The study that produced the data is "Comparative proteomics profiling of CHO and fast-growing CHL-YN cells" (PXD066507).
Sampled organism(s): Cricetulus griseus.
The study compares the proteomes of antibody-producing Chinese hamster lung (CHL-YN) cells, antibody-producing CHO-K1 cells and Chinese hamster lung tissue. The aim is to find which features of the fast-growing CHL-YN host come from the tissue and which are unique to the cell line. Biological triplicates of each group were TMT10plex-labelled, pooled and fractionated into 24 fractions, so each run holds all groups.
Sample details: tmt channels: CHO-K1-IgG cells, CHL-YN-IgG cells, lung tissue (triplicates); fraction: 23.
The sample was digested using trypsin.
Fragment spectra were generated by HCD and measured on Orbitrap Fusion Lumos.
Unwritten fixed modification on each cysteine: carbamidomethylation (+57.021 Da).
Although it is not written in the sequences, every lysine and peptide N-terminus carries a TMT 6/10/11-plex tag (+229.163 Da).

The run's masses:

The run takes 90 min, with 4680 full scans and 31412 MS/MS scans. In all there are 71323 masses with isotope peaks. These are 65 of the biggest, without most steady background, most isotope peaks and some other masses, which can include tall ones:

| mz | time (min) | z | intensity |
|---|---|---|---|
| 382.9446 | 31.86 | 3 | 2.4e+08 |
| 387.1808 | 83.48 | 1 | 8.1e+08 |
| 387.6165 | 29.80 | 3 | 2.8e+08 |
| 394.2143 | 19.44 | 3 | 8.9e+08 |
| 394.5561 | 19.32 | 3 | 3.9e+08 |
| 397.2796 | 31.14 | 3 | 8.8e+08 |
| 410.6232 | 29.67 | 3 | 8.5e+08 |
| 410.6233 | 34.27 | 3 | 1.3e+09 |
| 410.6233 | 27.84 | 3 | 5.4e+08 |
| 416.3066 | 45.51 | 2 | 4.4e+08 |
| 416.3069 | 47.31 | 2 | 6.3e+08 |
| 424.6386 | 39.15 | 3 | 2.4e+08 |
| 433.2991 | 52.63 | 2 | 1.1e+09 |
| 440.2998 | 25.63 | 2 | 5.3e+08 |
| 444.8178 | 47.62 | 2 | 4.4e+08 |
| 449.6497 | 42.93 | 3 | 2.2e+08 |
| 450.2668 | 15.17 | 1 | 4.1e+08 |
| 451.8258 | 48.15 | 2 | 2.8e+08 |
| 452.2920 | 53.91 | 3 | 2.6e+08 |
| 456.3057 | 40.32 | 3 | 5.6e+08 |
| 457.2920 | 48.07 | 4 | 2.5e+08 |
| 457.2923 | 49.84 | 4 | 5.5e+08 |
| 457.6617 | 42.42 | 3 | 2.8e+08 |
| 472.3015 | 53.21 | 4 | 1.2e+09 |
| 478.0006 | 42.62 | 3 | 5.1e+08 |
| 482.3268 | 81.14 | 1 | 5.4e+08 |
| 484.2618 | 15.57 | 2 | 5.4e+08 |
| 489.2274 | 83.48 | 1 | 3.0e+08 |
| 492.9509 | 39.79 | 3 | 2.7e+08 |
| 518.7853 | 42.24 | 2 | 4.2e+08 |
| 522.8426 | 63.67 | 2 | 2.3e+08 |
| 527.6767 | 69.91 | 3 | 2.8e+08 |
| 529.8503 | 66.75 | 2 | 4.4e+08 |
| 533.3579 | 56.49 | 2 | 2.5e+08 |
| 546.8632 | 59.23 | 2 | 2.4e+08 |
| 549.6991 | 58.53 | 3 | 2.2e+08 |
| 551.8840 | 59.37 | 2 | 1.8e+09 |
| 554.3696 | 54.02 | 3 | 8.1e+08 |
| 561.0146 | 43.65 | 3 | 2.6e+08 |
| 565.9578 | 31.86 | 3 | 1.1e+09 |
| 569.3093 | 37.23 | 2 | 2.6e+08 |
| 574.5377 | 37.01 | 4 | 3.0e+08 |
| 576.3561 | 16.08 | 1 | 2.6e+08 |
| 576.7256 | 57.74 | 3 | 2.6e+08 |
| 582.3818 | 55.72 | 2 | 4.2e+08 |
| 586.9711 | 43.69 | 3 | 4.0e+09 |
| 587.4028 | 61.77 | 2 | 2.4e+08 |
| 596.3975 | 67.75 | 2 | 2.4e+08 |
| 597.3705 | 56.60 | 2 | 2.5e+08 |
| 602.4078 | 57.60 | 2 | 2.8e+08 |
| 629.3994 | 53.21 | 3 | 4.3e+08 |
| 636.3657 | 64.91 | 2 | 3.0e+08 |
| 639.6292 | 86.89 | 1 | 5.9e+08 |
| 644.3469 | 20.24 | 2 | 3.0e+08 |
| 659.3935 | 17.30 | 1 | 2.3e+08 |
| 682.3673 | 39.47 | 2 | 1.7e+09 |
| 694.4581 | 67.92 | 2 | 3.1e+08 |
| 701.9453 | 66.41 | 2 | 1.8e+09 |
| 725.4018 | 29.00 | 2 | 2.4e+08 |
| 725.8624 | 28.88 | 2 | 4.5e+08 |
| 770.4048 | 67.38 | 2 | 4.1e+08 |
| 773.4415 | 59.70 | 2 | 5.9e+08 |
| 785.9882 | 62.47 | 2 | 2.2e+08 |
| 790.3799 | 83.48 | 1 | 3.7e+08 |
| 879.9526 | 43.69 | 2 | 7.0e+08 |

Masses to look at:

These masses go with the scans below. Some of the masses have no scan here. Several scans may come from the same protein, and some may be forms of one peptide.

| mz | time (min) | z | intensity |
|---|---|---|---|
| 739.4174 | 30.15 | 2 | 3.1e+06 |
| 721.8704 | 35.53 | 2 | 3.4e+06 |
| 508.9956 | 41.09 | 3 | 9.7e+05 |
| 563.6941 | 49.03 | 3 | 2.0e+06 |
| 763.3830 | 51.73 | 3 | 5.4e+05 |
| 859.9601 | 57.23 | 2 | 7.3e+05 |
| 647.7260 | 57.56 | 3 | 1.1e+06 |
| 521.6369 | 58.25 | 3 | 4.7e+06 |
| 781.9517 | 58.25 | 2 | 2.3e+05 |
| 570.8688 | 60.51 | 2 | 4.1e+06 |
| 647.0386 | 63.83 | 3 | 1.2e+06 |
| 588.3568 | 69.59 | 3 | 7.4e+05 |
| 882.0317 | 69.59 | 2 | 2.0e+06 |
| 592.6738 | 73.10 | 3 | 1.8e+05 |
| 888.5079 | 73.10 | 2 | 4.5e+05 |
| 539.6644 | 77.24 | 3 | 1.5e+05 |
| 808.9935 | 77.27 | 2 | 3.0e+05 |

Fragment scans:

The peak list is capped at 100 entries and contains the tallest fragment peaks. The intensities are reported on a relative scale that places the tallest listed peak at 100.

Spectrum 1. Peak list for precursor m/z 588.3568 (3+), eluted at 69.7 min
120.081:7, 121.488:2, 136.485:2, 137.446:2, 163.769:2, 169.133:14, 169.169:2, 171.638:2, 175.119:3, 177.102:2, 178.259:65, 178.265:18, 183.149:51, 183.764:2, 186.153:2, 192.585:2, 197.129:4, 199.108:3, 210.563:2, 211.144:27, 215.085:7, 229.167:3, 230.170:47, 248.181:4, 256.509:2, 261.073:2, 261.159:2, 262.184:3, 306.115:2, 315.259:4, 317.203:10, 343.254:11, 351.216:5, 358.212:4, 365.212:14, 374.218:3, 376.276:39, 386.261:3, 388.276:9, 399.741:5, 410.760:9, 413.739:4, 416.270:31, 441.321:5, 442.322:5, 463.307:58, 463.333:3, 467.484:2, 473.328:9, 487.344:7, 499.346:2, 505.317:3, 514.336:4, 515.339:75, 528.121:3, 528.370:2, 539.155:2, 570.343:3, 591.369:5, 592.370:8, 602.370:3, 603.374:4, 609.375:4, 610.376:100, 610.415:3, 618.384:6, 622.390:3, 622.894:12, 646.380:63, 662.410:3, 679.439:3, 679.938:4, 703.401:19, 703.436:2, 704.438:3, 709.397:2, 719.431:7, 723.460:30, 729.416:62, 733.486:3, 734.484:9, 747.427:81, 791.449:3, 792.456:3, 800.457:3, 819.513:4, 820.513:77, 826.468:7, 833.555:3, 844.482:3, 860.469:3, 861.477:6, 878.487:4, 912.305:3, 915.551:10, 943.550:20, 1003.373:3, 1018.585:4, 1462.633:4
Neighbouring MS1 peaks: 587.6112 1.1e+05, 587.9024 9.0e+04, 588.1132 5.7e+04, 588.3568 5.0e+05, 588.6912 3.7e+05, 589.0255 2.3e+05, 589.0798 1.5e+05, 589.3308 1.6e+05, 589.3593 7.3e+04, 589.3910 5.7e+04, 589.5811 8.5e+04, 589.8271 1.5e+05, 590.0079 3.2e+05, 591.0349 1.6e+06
Fragment annotation:
376.276	y1 +K
463.307	y2 +S
610.376	y3 +F
723.460	y4 +L
820.513	y5 +P
410.760	y5++
317.203	b1 +S
416.270	b2 +V
515.339	b3 +V
646.380	b4 +M
747.427	b5 +T
844.482	b6 +P
943.550	b7 +V
592.370	y3-H2O
729.416	b5-H2O
826.468	b6-H2O
388.276	a2
487.344	a3
618.384	a4
719.431	a5
915.551	a7
169.133	internal-PV-CO
183.149	internal-PL-CO
197.129	internal-PV
199.108	internal-TP
211.144	internal-PL
261.159	internal-LF
358.212	internal-PLF
120.081	Imm-F
230.170	intact tag
Top candidate: SVVMTPVPLFSK - almost certain
From: Cyclin-G-associated kinase (Gak, A0A8C2MB66)

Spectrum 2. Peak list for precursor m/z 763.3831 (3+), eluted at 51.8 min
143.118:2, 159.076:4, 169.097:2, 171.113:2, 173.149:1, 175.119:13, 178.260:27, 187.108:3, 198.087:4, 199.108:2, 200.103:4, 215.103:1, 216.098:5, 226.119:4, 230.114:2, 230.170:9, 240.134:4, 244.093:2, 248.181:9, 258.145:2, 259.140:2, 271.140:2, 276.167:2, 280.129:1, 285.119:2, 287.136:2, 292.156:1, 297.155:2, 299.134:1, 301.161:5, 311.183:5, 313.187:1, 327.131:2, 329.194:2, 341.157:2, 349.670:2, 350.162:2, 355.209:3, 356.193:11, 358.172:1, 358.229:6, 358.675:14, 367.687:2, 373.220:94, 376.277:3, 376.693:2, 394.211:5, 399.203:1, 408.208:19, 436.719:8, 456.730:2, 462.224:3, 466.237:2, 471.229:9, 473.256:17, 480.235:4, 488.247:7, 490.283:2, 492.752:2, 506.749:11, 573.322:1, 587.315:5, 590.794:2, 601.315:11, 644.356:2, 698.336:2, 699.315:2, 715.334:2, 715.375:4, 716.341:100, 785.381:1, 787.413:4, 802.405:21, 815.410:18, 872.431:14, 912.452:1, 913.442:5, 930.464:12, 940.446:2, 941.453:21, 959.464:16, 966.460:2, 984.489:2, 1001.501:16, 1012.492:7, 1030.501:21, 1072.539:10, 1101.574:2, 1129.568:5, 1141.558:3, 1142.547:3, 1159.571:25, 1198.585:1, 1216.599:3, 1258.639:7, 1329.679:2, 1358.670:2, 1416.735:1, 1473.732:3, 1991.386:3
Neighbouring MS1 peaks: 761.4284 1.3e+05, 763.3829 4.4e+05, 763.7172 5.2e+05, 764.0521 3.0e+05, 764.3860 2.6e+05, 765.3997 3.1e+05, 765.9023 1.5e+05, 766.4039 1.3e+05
Fragment annotation:
175.119	y1 +R
276.167	y2 +T
373.220	y3 +P
488.247	y4 +D
587.315	y5 +V
715.375	y6 +Q
802.405	y7 +S
930.464	y8 +Q
1001.501	y9 +A
1072.539	y10 +A
1159.571	y11 +S
1258.639	y12 +V
1329.679	y13 +A
1473.732	y15 +GS
358.229	b2 +GA
473.256	b3 +D
601.315	b4 +Q
716.341	b5 +D
815.410	b6 +V
872.431	b7 +G
959.464	b8 +S
1030.501	b9 +A
1129.568	b10 +V
1216.599	b11 +S
1358.670	b13 +AA
259.140	y2-NH3
355.209	y3-H2O
356.193	y3-NH3
785.381	y7-NH3
912.452	y8-H2O
913.442	y8-NH3
456.730	y8-H2O++
1141.558	y11-H2O
1142.547	y11-NH3
698.336	b5-H2O
699.315	b5-NH3
941.453	b8-H2O
1012.492	b9-H2O
1198.585	b11-H2O
573.322	a4
787.413	a6
1101.574	a10
143.118	internal-AV-CO
159.076	internal-SA
169.097	internal-VS-H2O
171.113	internal-AV
187.108	internal-VS
198.087	internal-QS-H2O
199.108	internal-PT
200.103	internal-AQ
215.103	internal-DV
216.098	internal-QS
230.114	internal-SAA
240.134	internal-SAV-H2O
244.093	internal-DQ
258.145	internal-SAV
271.140	internal-AAQ
287.136	internal-AQS
358.172	internal-SAAQ
230.170	intact tag
Top candidate: GADQDVGSAVSAAQSQVDPTR - almost certain
From: Translation initiation factor eIF2B subunit delta (Eif2b4, A0A9J7G9K9)

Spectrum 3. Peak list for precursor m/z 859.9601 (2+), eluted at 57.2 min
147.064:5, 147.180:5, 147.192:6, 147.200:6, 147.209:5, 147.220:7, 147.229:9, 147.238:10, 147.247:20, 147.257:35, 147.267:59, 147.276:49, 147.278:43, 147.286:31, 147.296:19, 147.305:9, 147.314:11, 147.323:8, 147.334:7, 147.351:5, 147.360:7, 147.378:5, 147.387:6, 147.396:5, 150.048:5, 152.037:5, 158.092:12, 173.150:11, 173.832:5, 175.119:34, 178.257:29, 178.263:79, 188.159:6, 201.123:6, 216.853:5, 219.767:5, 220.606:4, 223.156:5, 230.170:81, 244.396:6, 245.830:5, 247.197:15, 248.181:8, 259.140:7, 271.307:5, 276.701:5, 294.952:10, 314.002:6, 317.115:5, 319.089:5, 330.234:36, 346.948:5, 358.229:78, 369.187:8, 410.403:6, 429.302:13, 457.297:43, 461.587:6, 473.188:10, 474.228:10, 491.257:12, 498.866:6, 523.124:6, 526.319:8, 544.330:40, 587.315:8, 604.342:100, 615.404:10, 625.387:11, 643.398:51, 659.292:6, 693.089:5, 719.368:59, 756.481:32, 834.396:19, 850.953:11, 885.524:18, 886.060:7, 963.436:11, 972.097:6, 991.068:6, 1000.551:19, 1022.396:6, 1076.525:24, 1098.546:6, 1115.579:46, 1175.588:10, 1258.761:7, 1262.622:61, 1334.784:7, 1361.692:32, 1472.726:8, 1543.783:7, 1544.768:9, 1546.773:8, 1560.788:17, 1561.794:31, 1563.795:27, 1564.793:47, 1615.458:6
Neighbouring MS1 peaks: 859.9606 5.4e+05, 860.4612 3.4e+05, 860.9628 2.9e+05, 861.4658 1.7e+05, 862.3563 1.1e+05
Fragment annotation:
175.119	y1 +R
491.257	y4 +SQT
604.342	y5 +L
719.368	y6 +D
834.396	y7 +D
963.436	y8 +E
1076.525	y9 +L
1175.588	y10 +V
1262.622	y11 +S
1361.692	y12 +V
358.229	b1 +Q
457.297	b2 +V
544.330	b3 +S
643.398	b4 +V
756.481	b5 +L
885.524	b6 +E
1000.551	b7 +D
1115.579	b8 +D
158.092	y1-NH3
259.140	y2-NH3
474.228	y4-NH3
587.315	y5-NH3
526.319	b3-H2O
625.387	b4-H2O
1098.546	b8-NH3
330.234	a1
429.302	a2
615.404	a4
850.953	precursor-H2O++
201.123	internal-LS
473.188	internal-LEDD
230.170	intact tag
Top candidate: QVSVLEDDLSQTR - almost certain
From: Nuclear distribution protein nudE-like 1 (Ndel1, G3GY45)

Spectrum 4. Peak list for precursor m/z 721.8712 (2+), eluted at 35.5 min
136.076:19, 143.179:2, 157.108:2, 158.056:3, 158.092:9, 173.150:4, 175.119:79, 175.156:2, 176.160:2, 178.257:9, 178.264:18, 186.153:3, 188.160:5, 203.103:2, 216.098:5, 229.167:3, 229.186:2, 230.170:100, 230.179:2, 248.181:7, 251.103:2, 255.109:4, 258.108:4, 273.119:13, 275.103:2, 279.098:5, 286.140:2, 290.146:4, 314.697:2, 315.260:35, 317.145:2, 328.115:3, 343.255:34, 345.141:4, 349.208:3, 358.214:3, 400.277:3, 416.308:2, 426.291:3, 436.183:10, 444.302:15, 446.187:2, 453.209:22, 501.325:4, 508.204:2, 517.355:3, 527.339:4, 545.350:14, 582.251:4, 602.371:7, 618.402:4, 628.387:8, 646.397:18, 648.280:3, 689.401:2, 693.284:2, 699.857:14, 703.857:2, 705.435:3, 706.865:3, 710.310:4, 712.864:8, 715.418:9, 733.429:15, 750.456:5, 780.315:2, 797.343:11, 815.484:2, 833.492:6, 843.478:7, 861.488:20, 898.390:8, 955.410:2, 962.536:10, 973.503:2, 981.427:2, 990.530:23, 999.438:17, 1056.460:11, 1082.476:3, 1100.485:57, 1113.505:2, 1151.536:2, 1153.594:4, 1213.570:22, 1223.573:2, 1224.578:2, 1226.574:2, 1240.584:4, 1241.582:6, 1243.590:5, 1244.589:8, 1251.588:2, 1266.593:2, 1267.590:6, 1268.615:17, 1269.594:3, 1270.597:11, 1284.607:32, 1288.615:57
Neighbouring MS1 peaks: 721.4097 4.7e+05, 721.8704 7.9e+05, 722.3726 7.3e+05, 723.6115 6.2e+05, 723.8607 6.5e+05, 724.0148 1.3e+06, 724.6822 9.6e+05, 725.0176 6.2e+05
Fragment annotation:
175.119	y1 +R
290.146	y2 +D
453.209	y3 +Y
582.251	y4 +E
710.310	y5 +Q
797.343	y6 +S
898.390	y7 +T
999.438	y8 +T
1100.485	y9 +T
343.255	b1 +I
444.302	b2 +T
545.350	b3 +T
646.397	b4 +T
733.429	b5 +S
861.488	b6 +Q
990.530	b7 +E
1153.594	b8 +Y
1268.615	b9 +D
157.108	y1-H2O
158.092	y1-NH3
273.119	y2-NH3
436.183	y3-NH3
693.284	y5-NH3
780.315	y6-NH3
981.427	y8-H2O
1082.476	y9-H2O
426.291	b2-H2O
527.339	b3-H2O
628.387	b4-H2O
715.418	b5-H2O
843.478	b6-H2O
973.503	b7-NH3
1251.588	b9-NH3
315.260	a1
416.308	a2
517.355	a3
618.402	a4
705.435	a5
833.492	a6
962.536	a7
712.864	precursor-H2O++
203.103	internal-TT
216.098	internal-SQ
251.103	internal-YD-CO
258.108	internal-QE
279.098	internal-YD
317.145	internal-TSQ
345.141	internal-SQE
446.187	internal-TSQE
508.204	internal-SQEY
136.076	Imm-Y
230.170	intact tag
Top candidate: ITTTSQEYDR - almost certain
From: Cyclin-G-associated kinase (Gak, A0A8C2MB66)

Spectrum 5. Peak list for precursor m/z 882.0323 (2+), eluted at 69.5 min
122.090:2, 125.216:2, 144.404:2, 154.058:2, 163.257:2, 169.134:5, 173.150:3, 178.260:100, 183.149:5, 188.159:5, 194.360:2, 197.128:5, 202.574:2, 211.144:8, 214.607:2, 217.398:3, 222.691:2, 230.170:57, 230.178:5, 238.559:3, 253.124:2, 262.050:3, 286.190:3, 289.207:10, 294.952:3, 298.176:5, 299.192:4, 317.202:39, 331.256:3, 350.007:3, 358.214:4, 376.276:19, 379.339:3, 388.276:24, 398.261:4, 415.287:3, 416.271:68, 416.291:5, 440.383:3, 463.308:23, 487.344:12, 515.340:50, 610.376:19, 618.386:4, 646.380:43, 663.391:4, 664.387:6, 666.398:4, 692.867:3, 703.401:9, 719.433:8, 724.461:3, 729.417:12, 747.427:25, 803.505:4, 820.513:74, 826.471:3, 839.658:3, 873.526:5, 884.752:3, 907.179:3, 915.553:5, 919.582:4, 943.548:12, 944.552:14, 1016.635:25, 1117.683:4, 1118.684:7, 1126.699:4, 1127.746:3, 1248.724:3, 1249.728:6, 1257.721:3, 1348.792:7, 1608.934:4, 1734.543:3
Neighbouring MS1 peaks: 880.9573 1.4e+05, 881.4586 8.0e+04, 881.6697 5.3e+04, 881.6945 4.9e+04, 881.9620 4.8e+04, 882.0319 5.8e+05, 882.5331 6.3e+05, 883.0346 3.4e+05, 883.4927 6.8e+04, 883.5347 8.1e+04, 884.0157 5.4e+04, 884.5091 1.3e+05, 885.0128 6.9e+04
The same neutral mass as scan 1, at another charge and at about the same time. Recurring here: scan 1's b3, b4, b5, b7, y1, y2, y3 and y5.
Fragment annotation:
376.276	y1 +K
463.308	y2 +S
610.376	y3 +F
820.513	y5 +PL
919.582	y6 +V
1016.635	y7 +P
1117.683	y8 +T
1248.724	y9 +M
317.202	b1 +S
416.271	b2 +V
515.340	b3 +V
646.380	b4 +M
747.427	b5 +T
943.548	b7 +PV
398.261	b2-H2O
729.417	b5-H2O
826.471	b6-H2O
289.207	a1
388.276	a2
487.344	a3
618.386	a4
719.433	a5
915.553	a7
873.526	precursor-NH3++
169.134	internal-PV-CO
183.149	internal-PL-CO
197.128	internal-PV
211.144	internal-PL
298.176	internal-TPV
358.214	internal-PLF
230.170	intact tag
944.552	b7 M+1
Top candidate: SVVMTPVPLFSK - almost certain
From: Cyclin-G-associated kinase (Gak, A0A8C2MB66)

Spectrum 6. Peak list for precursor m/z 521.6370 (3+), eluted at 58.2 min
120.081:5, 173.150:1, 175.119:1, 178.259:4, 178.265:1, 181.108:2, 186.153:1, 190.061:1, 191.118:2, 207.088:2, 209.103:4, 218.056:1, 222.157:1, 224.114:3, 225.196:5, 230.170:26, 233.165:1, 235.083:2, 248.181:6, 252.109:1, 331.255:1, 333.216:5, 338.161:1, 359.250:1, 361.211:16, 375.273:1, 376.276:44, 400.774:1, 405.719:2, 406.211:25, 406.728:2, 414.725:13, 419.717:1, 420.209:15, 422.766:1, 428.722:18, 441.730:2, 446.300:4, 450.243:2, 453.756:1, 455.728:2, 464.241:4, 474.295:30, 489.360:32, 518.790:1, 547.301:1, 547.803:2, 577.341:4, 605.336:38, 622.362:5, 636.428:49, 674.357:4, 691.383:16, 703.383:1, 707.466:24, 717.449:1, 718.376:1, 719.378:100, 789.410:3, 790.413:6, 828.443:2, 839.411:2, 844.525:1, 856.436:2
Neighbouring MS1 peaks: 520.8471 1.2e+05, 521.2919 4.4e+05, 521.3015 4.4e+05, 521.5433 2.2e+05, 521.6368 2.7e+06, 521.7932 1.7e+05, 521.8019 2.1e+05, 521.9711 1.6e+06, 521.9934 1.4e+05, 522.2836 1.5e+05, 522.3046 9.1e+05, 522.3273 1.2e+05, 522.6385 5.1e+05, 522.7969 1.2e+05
Fragment annotation:
376.276	y1 +K
489.360	y2 +I
636.428	y3 +F
707.466	y4 +A
844.525	y5 +H
422.766	y5++
361.211	b1 +M
474.295	b2 +L
605.336	b3 +M
719.378	b4 +N
856.436	b5 +H
428.722	b5++
464.241	b6++ +A
359.250	y1-NH3
839.411	b5-NH3
419.717	b5-H2O++
420.209	b5-NH3++
455.728	b6-NH3++
333.216	a1
446.300	a2
577.341	a3
691.383	a4
828.443	a5
181.108	internal-HA-CO
209.103	internal-HA
224.114	internal-NH-CO
252.109	internal-NH
120.081	Imm-F
230.170	intact tag
Top candidate: MLMNHAFIK - almost certain
From: a variant or close relative of Dual specificity mitogen-activated protein kinase kinase 1 (MAP2K1, Q63980)

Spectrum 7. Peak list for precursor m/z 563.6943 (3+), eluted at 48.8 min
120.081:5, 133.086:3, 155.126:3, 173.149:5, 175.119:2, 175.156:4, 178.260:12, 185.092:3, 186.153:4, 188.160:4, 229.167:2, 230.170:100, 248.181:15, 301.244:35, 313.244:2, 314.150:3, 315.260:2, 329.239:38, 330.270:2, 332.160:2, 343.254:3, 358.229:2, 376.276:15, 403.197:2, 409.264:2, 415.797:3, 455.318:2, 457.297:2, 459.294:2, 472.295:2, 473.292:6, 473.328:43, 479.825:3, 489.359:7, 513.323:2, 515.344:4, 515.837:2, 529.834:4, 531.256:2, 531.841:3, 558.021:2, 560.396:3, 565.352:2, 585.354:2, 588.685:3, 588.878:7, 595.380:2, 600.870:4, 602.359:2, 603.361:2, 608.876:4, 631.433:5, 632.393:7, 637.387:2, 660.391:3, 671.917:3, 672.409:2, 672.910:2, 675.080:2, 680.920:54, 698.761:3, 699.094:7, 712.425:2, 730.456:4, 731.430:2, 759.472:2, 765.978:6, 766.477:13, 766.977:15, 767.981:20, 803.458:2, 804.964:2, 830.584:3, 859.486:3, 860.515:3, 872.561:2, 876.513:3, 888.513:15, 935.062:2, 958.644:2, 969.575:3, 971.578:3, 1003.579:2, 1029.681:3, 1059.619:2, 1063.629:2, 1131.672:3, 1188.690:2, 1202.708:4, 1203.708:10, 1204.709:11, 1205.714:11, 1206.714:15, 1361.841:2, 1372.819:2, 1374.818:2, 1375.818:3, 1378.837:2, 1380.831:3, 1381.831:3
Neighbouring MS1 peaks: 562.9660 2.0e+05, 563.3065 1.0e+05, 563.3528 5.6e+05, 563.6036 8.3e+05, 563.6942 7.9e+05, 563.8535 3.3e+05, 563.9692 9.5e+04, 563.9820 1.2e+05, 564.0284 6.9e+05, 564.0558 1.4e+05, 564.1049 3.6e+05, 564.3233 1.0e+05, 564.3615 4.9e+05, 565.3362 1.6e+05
Fragment annotation:
376.276	y1 +K
473.328	y2 +P
830.584	y3 +K
415.797	y3++
958.644	y4 +Q
479.825	y4++
1029.681	y5 +A
515.344	y5++
588.878	y6++ +F
632.393	y7++ +S
680.920	y8++ +P
329.239	b1 +V
513.323	b3 +PS
660.391	b4 +F
731.430	b5 +A
859.486	b6 +Q
608.876	b7++ +K
455.318	y2-H2O
671.917	y8-H2O++
672.409	y8-NH3++
301.244	a1
558.021	precursor-NH3+++
314.150	internal-PSF-H2O
332.160	internal-PSF
403.197	internal-PSFA
531.256	internal-PSFAQ
888.513	internal-PSFAQK
120.081	Imm-F
230.170	intact tag
672.910	y8-NH3++ M+1
Top candidate: VPSFAQKPK - almost certain
From: Cyclin-G-associated kinase (Gak, A0A8C2MB66)

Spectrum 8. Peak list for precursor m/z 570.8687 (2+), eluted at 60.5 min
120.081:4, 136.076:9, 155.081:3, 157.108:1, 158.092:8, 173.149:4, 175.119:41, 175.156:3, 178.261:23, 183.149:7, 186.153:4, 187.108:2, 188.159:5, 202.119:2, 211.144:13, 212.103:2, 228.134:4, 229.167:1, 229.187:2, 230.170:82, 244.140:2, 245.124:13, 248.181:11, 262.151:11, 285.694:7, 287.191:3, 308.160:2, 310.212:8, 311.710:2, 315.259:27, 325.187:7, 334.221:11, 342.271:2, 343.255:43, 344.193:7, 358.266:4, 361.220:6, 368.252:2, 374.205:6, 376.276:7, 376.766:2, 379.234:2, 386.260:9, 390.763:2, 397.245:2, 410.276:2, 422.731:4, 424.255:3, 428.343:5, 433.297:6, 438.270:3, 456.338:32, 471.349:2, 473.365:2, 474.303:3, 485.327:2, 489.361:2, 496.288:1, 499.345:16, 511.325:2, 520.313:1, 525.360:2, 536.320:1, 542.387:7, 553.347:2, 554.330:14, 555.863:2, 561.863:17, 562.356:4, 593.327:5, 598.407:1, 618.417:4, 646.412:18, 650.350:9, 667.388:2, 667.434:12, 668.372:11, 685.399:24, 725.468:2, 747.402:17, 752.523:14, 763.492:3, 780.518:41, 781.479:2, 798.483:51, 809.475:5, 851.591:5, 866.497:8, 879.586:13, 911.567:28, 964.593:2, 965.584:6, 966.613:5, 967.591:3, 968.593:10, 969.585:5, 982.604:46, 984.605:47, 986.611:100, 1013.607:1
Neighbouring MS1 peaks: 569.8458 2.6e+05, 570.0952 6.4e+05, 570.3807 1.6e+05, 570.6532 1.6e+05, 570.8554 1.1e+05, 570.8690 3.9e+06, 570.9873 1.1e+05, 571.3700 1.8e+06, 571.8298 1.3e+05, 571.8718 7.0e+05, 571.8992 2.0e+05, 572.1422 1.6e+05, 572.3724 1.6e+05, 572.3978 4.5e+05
Fragment annotation:
175.119	y1 +R
262.151	y2 +S
361.220	y3 +V
474.303	y4 +L
685.399	y6 +NP
798.483	y7 +L
343.255	b1 +L
456.338	b2 +L
667.434	b4 +NP
780.518	b5 +L
879.586	b6 +V
966.613	b7 +S
157.108	y1-H2O
158.092	y1-NH3
244.140	y2-H2O
245.124	y2-NH3
344.193	y3-NH3
554.330	y5-NH3
667.388	y6-H2O
668.372	y6-NH3
763.492	b5-NH3
315.259	a1
428.343	a2
542.387	a3
752.523	a5
851.591	a6
561.863	precursor-H2O++
562.356	precursor-NH3++
310.212	internal-PLV
325.187	internal-LNP
397.245	internal-PLVS
424.255	internal-NPLV
438.270	internal-LNPL
230.170	intact tag
Top candidate: LLNPLVSR - almost certain
From: Nucleolar protein 10 (Nol10, G3HB02)
Looks chimeric with: GVLFYGPPGCGK [z=3] - y1 376.276, b2 386.260, y2 433.297, b3 499.345, y3 593.327, b4 646.412, y4 650.350, y5 747.402, b5 809.475, b6 866.497

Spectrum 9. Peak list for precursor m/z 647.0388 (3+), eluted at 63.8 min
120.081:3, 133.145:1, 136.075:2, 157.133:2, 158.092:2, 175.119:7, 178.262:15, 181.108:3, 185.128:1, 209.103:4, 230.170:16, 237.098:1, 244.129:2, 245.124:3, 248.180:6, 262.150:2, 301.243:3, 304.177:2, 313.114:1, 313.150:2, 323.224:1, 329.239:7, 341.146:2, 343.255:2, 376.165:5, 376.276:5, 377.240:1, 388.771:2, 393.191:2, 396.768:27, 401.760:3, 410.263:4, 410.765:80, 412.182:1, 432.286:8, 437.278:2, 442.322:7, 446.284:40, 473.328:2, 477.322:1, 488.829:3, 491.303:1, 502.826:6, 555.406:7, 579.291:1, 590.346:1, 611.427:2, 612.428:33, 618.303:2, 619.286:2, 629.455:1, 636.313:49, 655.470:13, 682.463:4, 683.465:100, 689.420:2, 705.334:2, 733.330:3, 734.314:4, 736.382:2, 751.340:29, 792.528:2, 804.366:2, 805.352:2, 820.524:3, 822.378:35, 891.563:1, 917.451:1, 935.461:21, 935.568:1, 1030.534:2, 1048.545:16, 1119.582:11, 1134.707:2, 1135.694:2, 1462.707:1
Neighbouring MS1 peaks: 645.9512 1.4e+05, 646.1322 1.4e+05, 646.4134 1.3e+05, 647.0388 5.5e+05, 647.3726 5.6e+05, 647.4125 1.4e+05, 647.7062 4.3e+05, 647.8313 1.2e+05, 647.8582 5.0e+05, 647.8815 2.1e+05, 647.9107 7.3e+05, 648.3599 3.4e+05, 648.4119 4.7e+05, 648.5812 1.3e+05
Fragment annotation:
175.119	y1 +R
262.150	y2 +S
393.191	y3 +M
579.291	y5 +SV
636.313	y6 +G
751.340	y7 +N[Deamidated]
822.378	y8 +A
935.461	y9 +L
1048.545	y10 +L
1119.582	y11 +A
329.239	b1 +V
442.322	b2 +L
555.406	b3 +L
612.428	b4 +G
683.465	b5 +A
820.524	b6 +H
410.765	b6++
891.563	b7 +A
446.284	b7++
502.826	b8++ +L
158.092	y1-NH3
245.124	y2-NH3
376.165	y3-NH3
618.303	y6-H2O
619.286	y6-NH3
733.330	y7-H2O
734.314	y7-NH3
804.366	y8-H2O
805.352	y8-NH3
917.451	y9-H2O
1030.534	y10-H2O
401.760	b6-H2O++
437.278	b7-H2O++
301.243	a1
655.470	a5
792.528	a6
157.133	internal-AL-CO
181.108	internal-AH-CO
185.128	internal-AL
209.103	internal-AH
244.129	internal-GSV
230.170	intact tag
Top candidate: VLLGAHALLAN[Deamidated]GSVMSR - almost certain
From: Translation initiation factor eIF2B subunit delta (Eif2b4, A0A9J7G9K9)

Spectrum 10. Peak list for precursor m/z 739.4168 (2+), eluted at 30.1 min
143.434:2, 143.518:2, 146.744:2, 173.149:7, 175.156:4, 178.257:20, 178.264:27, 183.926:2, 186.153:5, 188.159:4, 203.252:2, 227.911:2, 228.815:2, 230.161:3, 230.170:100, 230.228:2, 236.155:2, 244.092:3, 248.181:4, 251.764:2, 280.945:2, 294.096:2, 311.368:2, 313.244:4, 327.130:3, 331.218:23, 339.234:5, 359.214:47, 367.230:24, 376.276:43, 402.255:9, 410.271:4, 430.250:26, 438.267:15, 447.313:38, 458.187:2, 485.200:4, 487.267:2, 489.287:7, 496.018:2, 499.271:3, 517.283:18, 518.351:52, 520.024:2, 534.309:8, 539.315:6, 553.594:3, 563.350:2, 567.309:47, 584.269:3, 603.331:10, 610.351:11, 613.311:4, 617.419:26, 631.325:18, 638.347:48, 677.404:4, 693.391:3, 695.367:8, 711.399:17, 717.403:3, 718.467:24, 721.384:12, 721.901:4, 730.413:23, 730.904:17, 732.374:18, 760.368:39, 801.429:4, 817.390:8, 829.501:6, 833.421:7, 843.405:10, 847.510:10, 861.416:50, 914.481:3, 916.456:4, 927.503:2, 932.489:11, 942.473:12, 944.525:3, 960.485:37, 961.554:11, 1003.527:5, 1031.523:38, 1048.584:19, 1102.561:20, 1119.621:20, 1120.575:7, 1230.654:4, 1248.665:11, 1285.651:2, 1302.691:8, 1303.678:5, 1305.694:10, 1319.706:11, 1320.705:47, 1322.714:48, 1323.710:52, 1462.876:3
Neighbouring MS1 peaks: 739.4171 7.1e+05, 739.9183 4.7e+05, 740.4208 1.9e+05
Fragment annotation:
376.276	y1 +K
447.313	y2 +A
518.351	y3 +A
617.419	y4 +V
718.467	y5 +T
847.510	y6 +E
961.554	y7 +N
1048.584	y8 +S
1119.621	y9 +A
359.214	b1 +E
430.250	b2 +A
517.283	b3 +S
631.325	b4 +N
760.368	b5 +E
861.416	b6 +T
960.485	b7 +V
1031.523	b8 +A
1102.561	b9 +A
829.501	y6-H2O
944.525	y7-NH3
499.271	b3-H2O
613.311	b4-H2O
843.405	b6-H2O
942.473	b7-H2O
331.218	a1
402.255	a2
489.287	a3
603.331	a4
732.374	a5
833.421	a6
932.489	a7
1003.527	a8
730.413	precursor-H2O++
730.904	precursor-NH3++
244.092	internal-NE
230.170	intact tag
Top candidate: EASNETVAAK - almost certain
From: Protein WWC2 isoform X2 (Wwc2, A0A8C2MD22)

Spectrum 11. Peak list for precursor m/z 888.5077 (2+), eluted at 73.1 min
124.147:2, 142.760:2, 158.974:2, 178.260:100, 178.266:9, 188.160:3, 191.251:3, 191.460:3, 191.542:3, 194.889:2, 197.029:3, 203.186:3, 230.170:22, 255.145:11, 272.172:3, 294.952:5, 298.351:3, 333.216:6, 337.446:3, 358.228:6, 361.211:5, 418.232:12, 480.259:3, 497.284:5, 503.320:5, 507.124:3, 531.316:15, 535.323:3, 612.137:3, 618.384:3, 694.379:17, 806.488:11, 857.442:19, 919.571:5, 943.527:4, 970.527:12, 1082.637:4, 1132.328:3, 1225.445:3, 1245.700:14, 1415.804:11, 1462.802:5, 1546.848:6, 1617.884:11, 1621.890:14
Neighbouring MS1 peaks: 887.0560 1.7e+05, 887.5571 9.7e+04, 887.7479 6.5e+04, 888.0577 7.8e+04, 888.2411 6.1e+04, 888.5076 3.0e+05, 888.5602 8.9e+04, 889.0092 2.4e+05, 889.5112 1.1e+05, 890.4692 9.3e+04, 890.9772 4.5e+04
Fragment annotation:
272.172	y2 +PR
497.284	y5 +GPA
806.488	y8 +PVL
919.571	y9 +I
1082.637	y10 +Y
1245.700	y11 +Y
1415.804	y13 +GI
361.211	b1 +M
418.232	b2 +G
531.316	b3 +I
694.379	b4 +Y
857.442	b5 +Y
970.527	b6 +I
255.145	y2-NH3
480.259	y5-NH3
333.216	a1
503.320	a3
535.323	internal-PVLGPA
230.170	intact tag
Top candidate: MGIYYIPVLGPAPR - almost certain
From: Nucleolar protein 10 (Nol10, G3HB02)

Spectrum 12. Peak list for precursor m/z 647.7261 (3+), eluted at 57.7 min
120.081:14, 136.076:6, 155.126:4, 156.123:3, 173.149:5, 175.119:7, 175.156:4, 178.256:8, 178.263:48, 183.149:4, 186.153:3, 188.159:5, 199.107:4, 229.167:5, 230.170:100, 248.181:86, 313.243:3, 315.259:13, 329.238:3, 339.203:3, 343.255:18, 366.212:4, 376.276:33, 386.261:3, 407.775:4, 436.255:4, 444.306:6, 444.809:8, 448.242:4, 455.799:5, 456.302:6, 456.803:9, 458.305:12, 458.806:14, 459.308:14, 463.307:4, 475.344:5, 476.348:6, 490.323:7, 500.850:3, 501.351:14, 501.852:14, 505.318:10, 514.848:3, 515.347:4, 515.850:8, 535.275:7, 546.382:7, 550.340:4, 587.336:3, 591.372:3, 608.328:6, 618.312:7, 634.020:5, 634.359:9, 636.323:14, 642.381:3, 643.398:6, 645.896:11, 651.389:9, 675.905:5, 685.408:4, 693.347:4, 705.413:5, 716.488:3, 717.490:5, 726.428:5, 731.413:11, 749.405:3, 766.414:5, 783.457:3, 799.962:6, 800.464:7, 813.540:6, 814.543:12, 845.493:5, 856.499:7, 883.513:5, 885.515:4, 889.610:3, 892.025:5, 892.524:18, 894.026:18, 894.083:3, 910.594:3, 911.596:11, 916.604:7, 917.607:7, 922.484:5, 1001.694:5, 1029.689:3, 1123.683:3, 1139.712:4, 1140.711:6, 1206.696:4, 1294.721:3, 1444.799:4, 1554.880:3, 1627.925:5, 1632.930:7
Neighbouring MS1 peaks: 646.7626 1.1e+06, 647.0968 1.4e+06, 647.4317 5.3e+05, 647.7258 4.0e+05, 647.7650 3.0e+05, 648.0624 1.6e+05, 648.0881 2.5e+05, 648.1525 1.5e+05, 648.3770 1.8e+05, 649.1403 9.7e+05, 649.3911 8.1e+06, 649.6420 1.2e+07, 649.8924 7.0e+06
Fragment annotation:
376.276	y1 +K
463.307	y2 +S
550.340	y3 +S
651.389	y4 +T
766.414	y5 +D
1123.683	y6 +K
675.905	y8++ +NL
726.428	y9++ +T
799.962	y10++ +F
343.255	b1 +L
490.323	b2 +F
591.372	b3 +T
705.413	b4 +N
645.896	b7++ +LKD
783.457	b10++ +TSS
634.359	y4-NH3
315.259	a1
120.081	Imm-F
230.170	intact tag
800.464	y10++ M+1
Top candidate: LFTNLKDTSSK - almost certain
From: Cyclin-G-associated kinase (Gak, A0A8C2MB66)
Looks chimeric with: LKQSLPPGLAVK [z=3] - y2 475.344, y3 546.382, y5 716.488, y6 813.540, y7 910.594

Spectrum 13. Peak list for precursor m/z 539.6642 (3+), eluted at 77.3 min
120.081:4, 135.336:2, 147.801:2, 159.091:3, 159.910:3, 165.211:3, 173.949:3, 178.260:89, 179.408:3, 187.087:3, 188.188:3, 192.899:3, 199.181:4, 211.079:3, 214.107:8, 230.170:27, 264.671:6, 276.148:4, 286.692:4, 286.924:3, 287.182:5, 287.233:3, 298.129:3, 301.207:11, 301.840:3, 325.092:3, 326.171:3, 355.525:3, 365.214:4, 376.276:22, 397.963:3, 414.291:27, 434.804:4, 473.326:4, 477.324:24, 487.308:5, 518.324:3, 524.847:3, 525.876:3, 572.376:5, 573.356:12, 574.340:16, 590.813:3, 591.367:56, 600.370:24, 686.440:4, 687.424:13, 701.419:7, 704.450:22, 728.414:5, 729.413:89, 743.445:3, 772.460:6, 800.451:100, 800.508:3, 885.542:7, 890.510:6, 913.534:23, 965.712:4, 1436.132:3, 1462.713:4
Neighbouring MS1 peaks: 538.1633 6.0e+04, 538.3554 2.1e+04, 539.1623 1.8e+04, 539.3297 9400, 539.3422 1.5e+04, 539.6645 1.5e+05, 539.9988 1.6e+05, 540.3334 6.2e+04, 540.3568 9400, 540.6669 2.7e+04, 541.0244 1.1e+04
Fragment annotation:
376.276	y1 +K
477.324	y2 +T
591.367	y3 +N
704.450	y4 +L
301.207	b1 +A
414.291	b2 +L
600.370	b3 +W
729.413	b4 +E
800.451	b5 +A
913.534	b6 +L
573.356	y3-H2O
574.340	y3-NH3
287.182	y3-H2O++
686.440	y4-H2O
687.424	y4-NH3
800.508	y5-NH3
572.376	a3
701.419	a4
772.460	a5
885.542	a6
159.091	Imm-W
230.170	intact tag
Top candidate: ALWEALLNTK - almost certain
From: Sec1 family domain containing 2 (Scfd2, A0A8C2M026)

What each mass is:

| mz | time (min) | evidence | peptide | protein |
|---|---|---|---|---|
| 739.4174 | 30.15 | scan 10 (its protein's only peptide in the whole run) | EASNETVAAK | Wwc2 (rests on one peptide) |
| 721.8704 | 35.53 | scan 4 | ITTTSQEYDR | Gak |
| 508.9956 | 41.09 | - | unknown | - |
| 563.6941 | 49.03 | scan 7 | VPSFAQKPK | Gak |
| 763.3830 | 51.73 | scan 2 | GADQDVGSAVSAAQSQVDPTR | Eif2b4 |
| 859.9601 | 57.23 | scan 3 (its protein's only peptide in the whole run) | QVSVLEDDLSQTR | Ndel1 (rests on one peptide) |
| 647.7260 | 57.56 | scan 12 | LFTNLKDTSSK | Gak |
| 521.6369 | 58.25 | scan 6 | MLMNHAFIK | a variant or close relative of MAP2K1 |
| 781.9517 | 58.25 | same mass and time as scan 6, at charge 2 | MLMNHAFIK | a variant or close relative of MAP2K1 |
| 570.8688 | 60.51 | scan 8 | LLNPLVSR | Nol10 |
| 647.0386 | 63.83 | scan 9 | VLLGAHALLAN[Deamidated]GSVMSR | Eif2b4 |
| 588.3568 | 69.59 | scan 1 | SVVMTPVPLFSK | Gak |
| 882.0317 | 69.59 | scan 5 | SVVMTPVPLFSK | Gak |
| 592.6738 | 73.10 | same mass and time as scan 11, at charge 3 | MGIYYIPVLGPAPR | Nol10 |
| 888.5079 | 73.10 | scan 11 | MGIYYIPVLGPAPR | Nol10 |
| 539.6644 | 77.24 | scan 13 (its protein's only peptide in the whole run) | ALWEALLNTK | Scfd2 (rests on one peptide) |
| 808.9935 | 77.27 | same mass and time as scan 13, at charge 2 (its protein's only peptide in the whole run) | ALWEALLNTK | Scfd2 (rests on one peptide) |

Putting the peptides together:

- Scans 1, 4, 5, 7 and 12: 4 peptides of Cyclin-G-associated kinase (Gak, A0A8C2MB66). These scans cover residues 385-395, 579-590, 608-617 and 1163-1171 of its 1307 residues.
- Scans 2 and 9: 2 peptides of Translation initiation factor eIF2B subunit delta (Eif2b4, A0A9J7G9K9). These scans cover residues 75-95 and 423-439 of its 545 residues.
- Scans 8 and 11: 2 peptides of Nucleolar protein 10 (Nol10, G3HB02). These scans cover residues 336-349 and 505-512 of its 690 residues.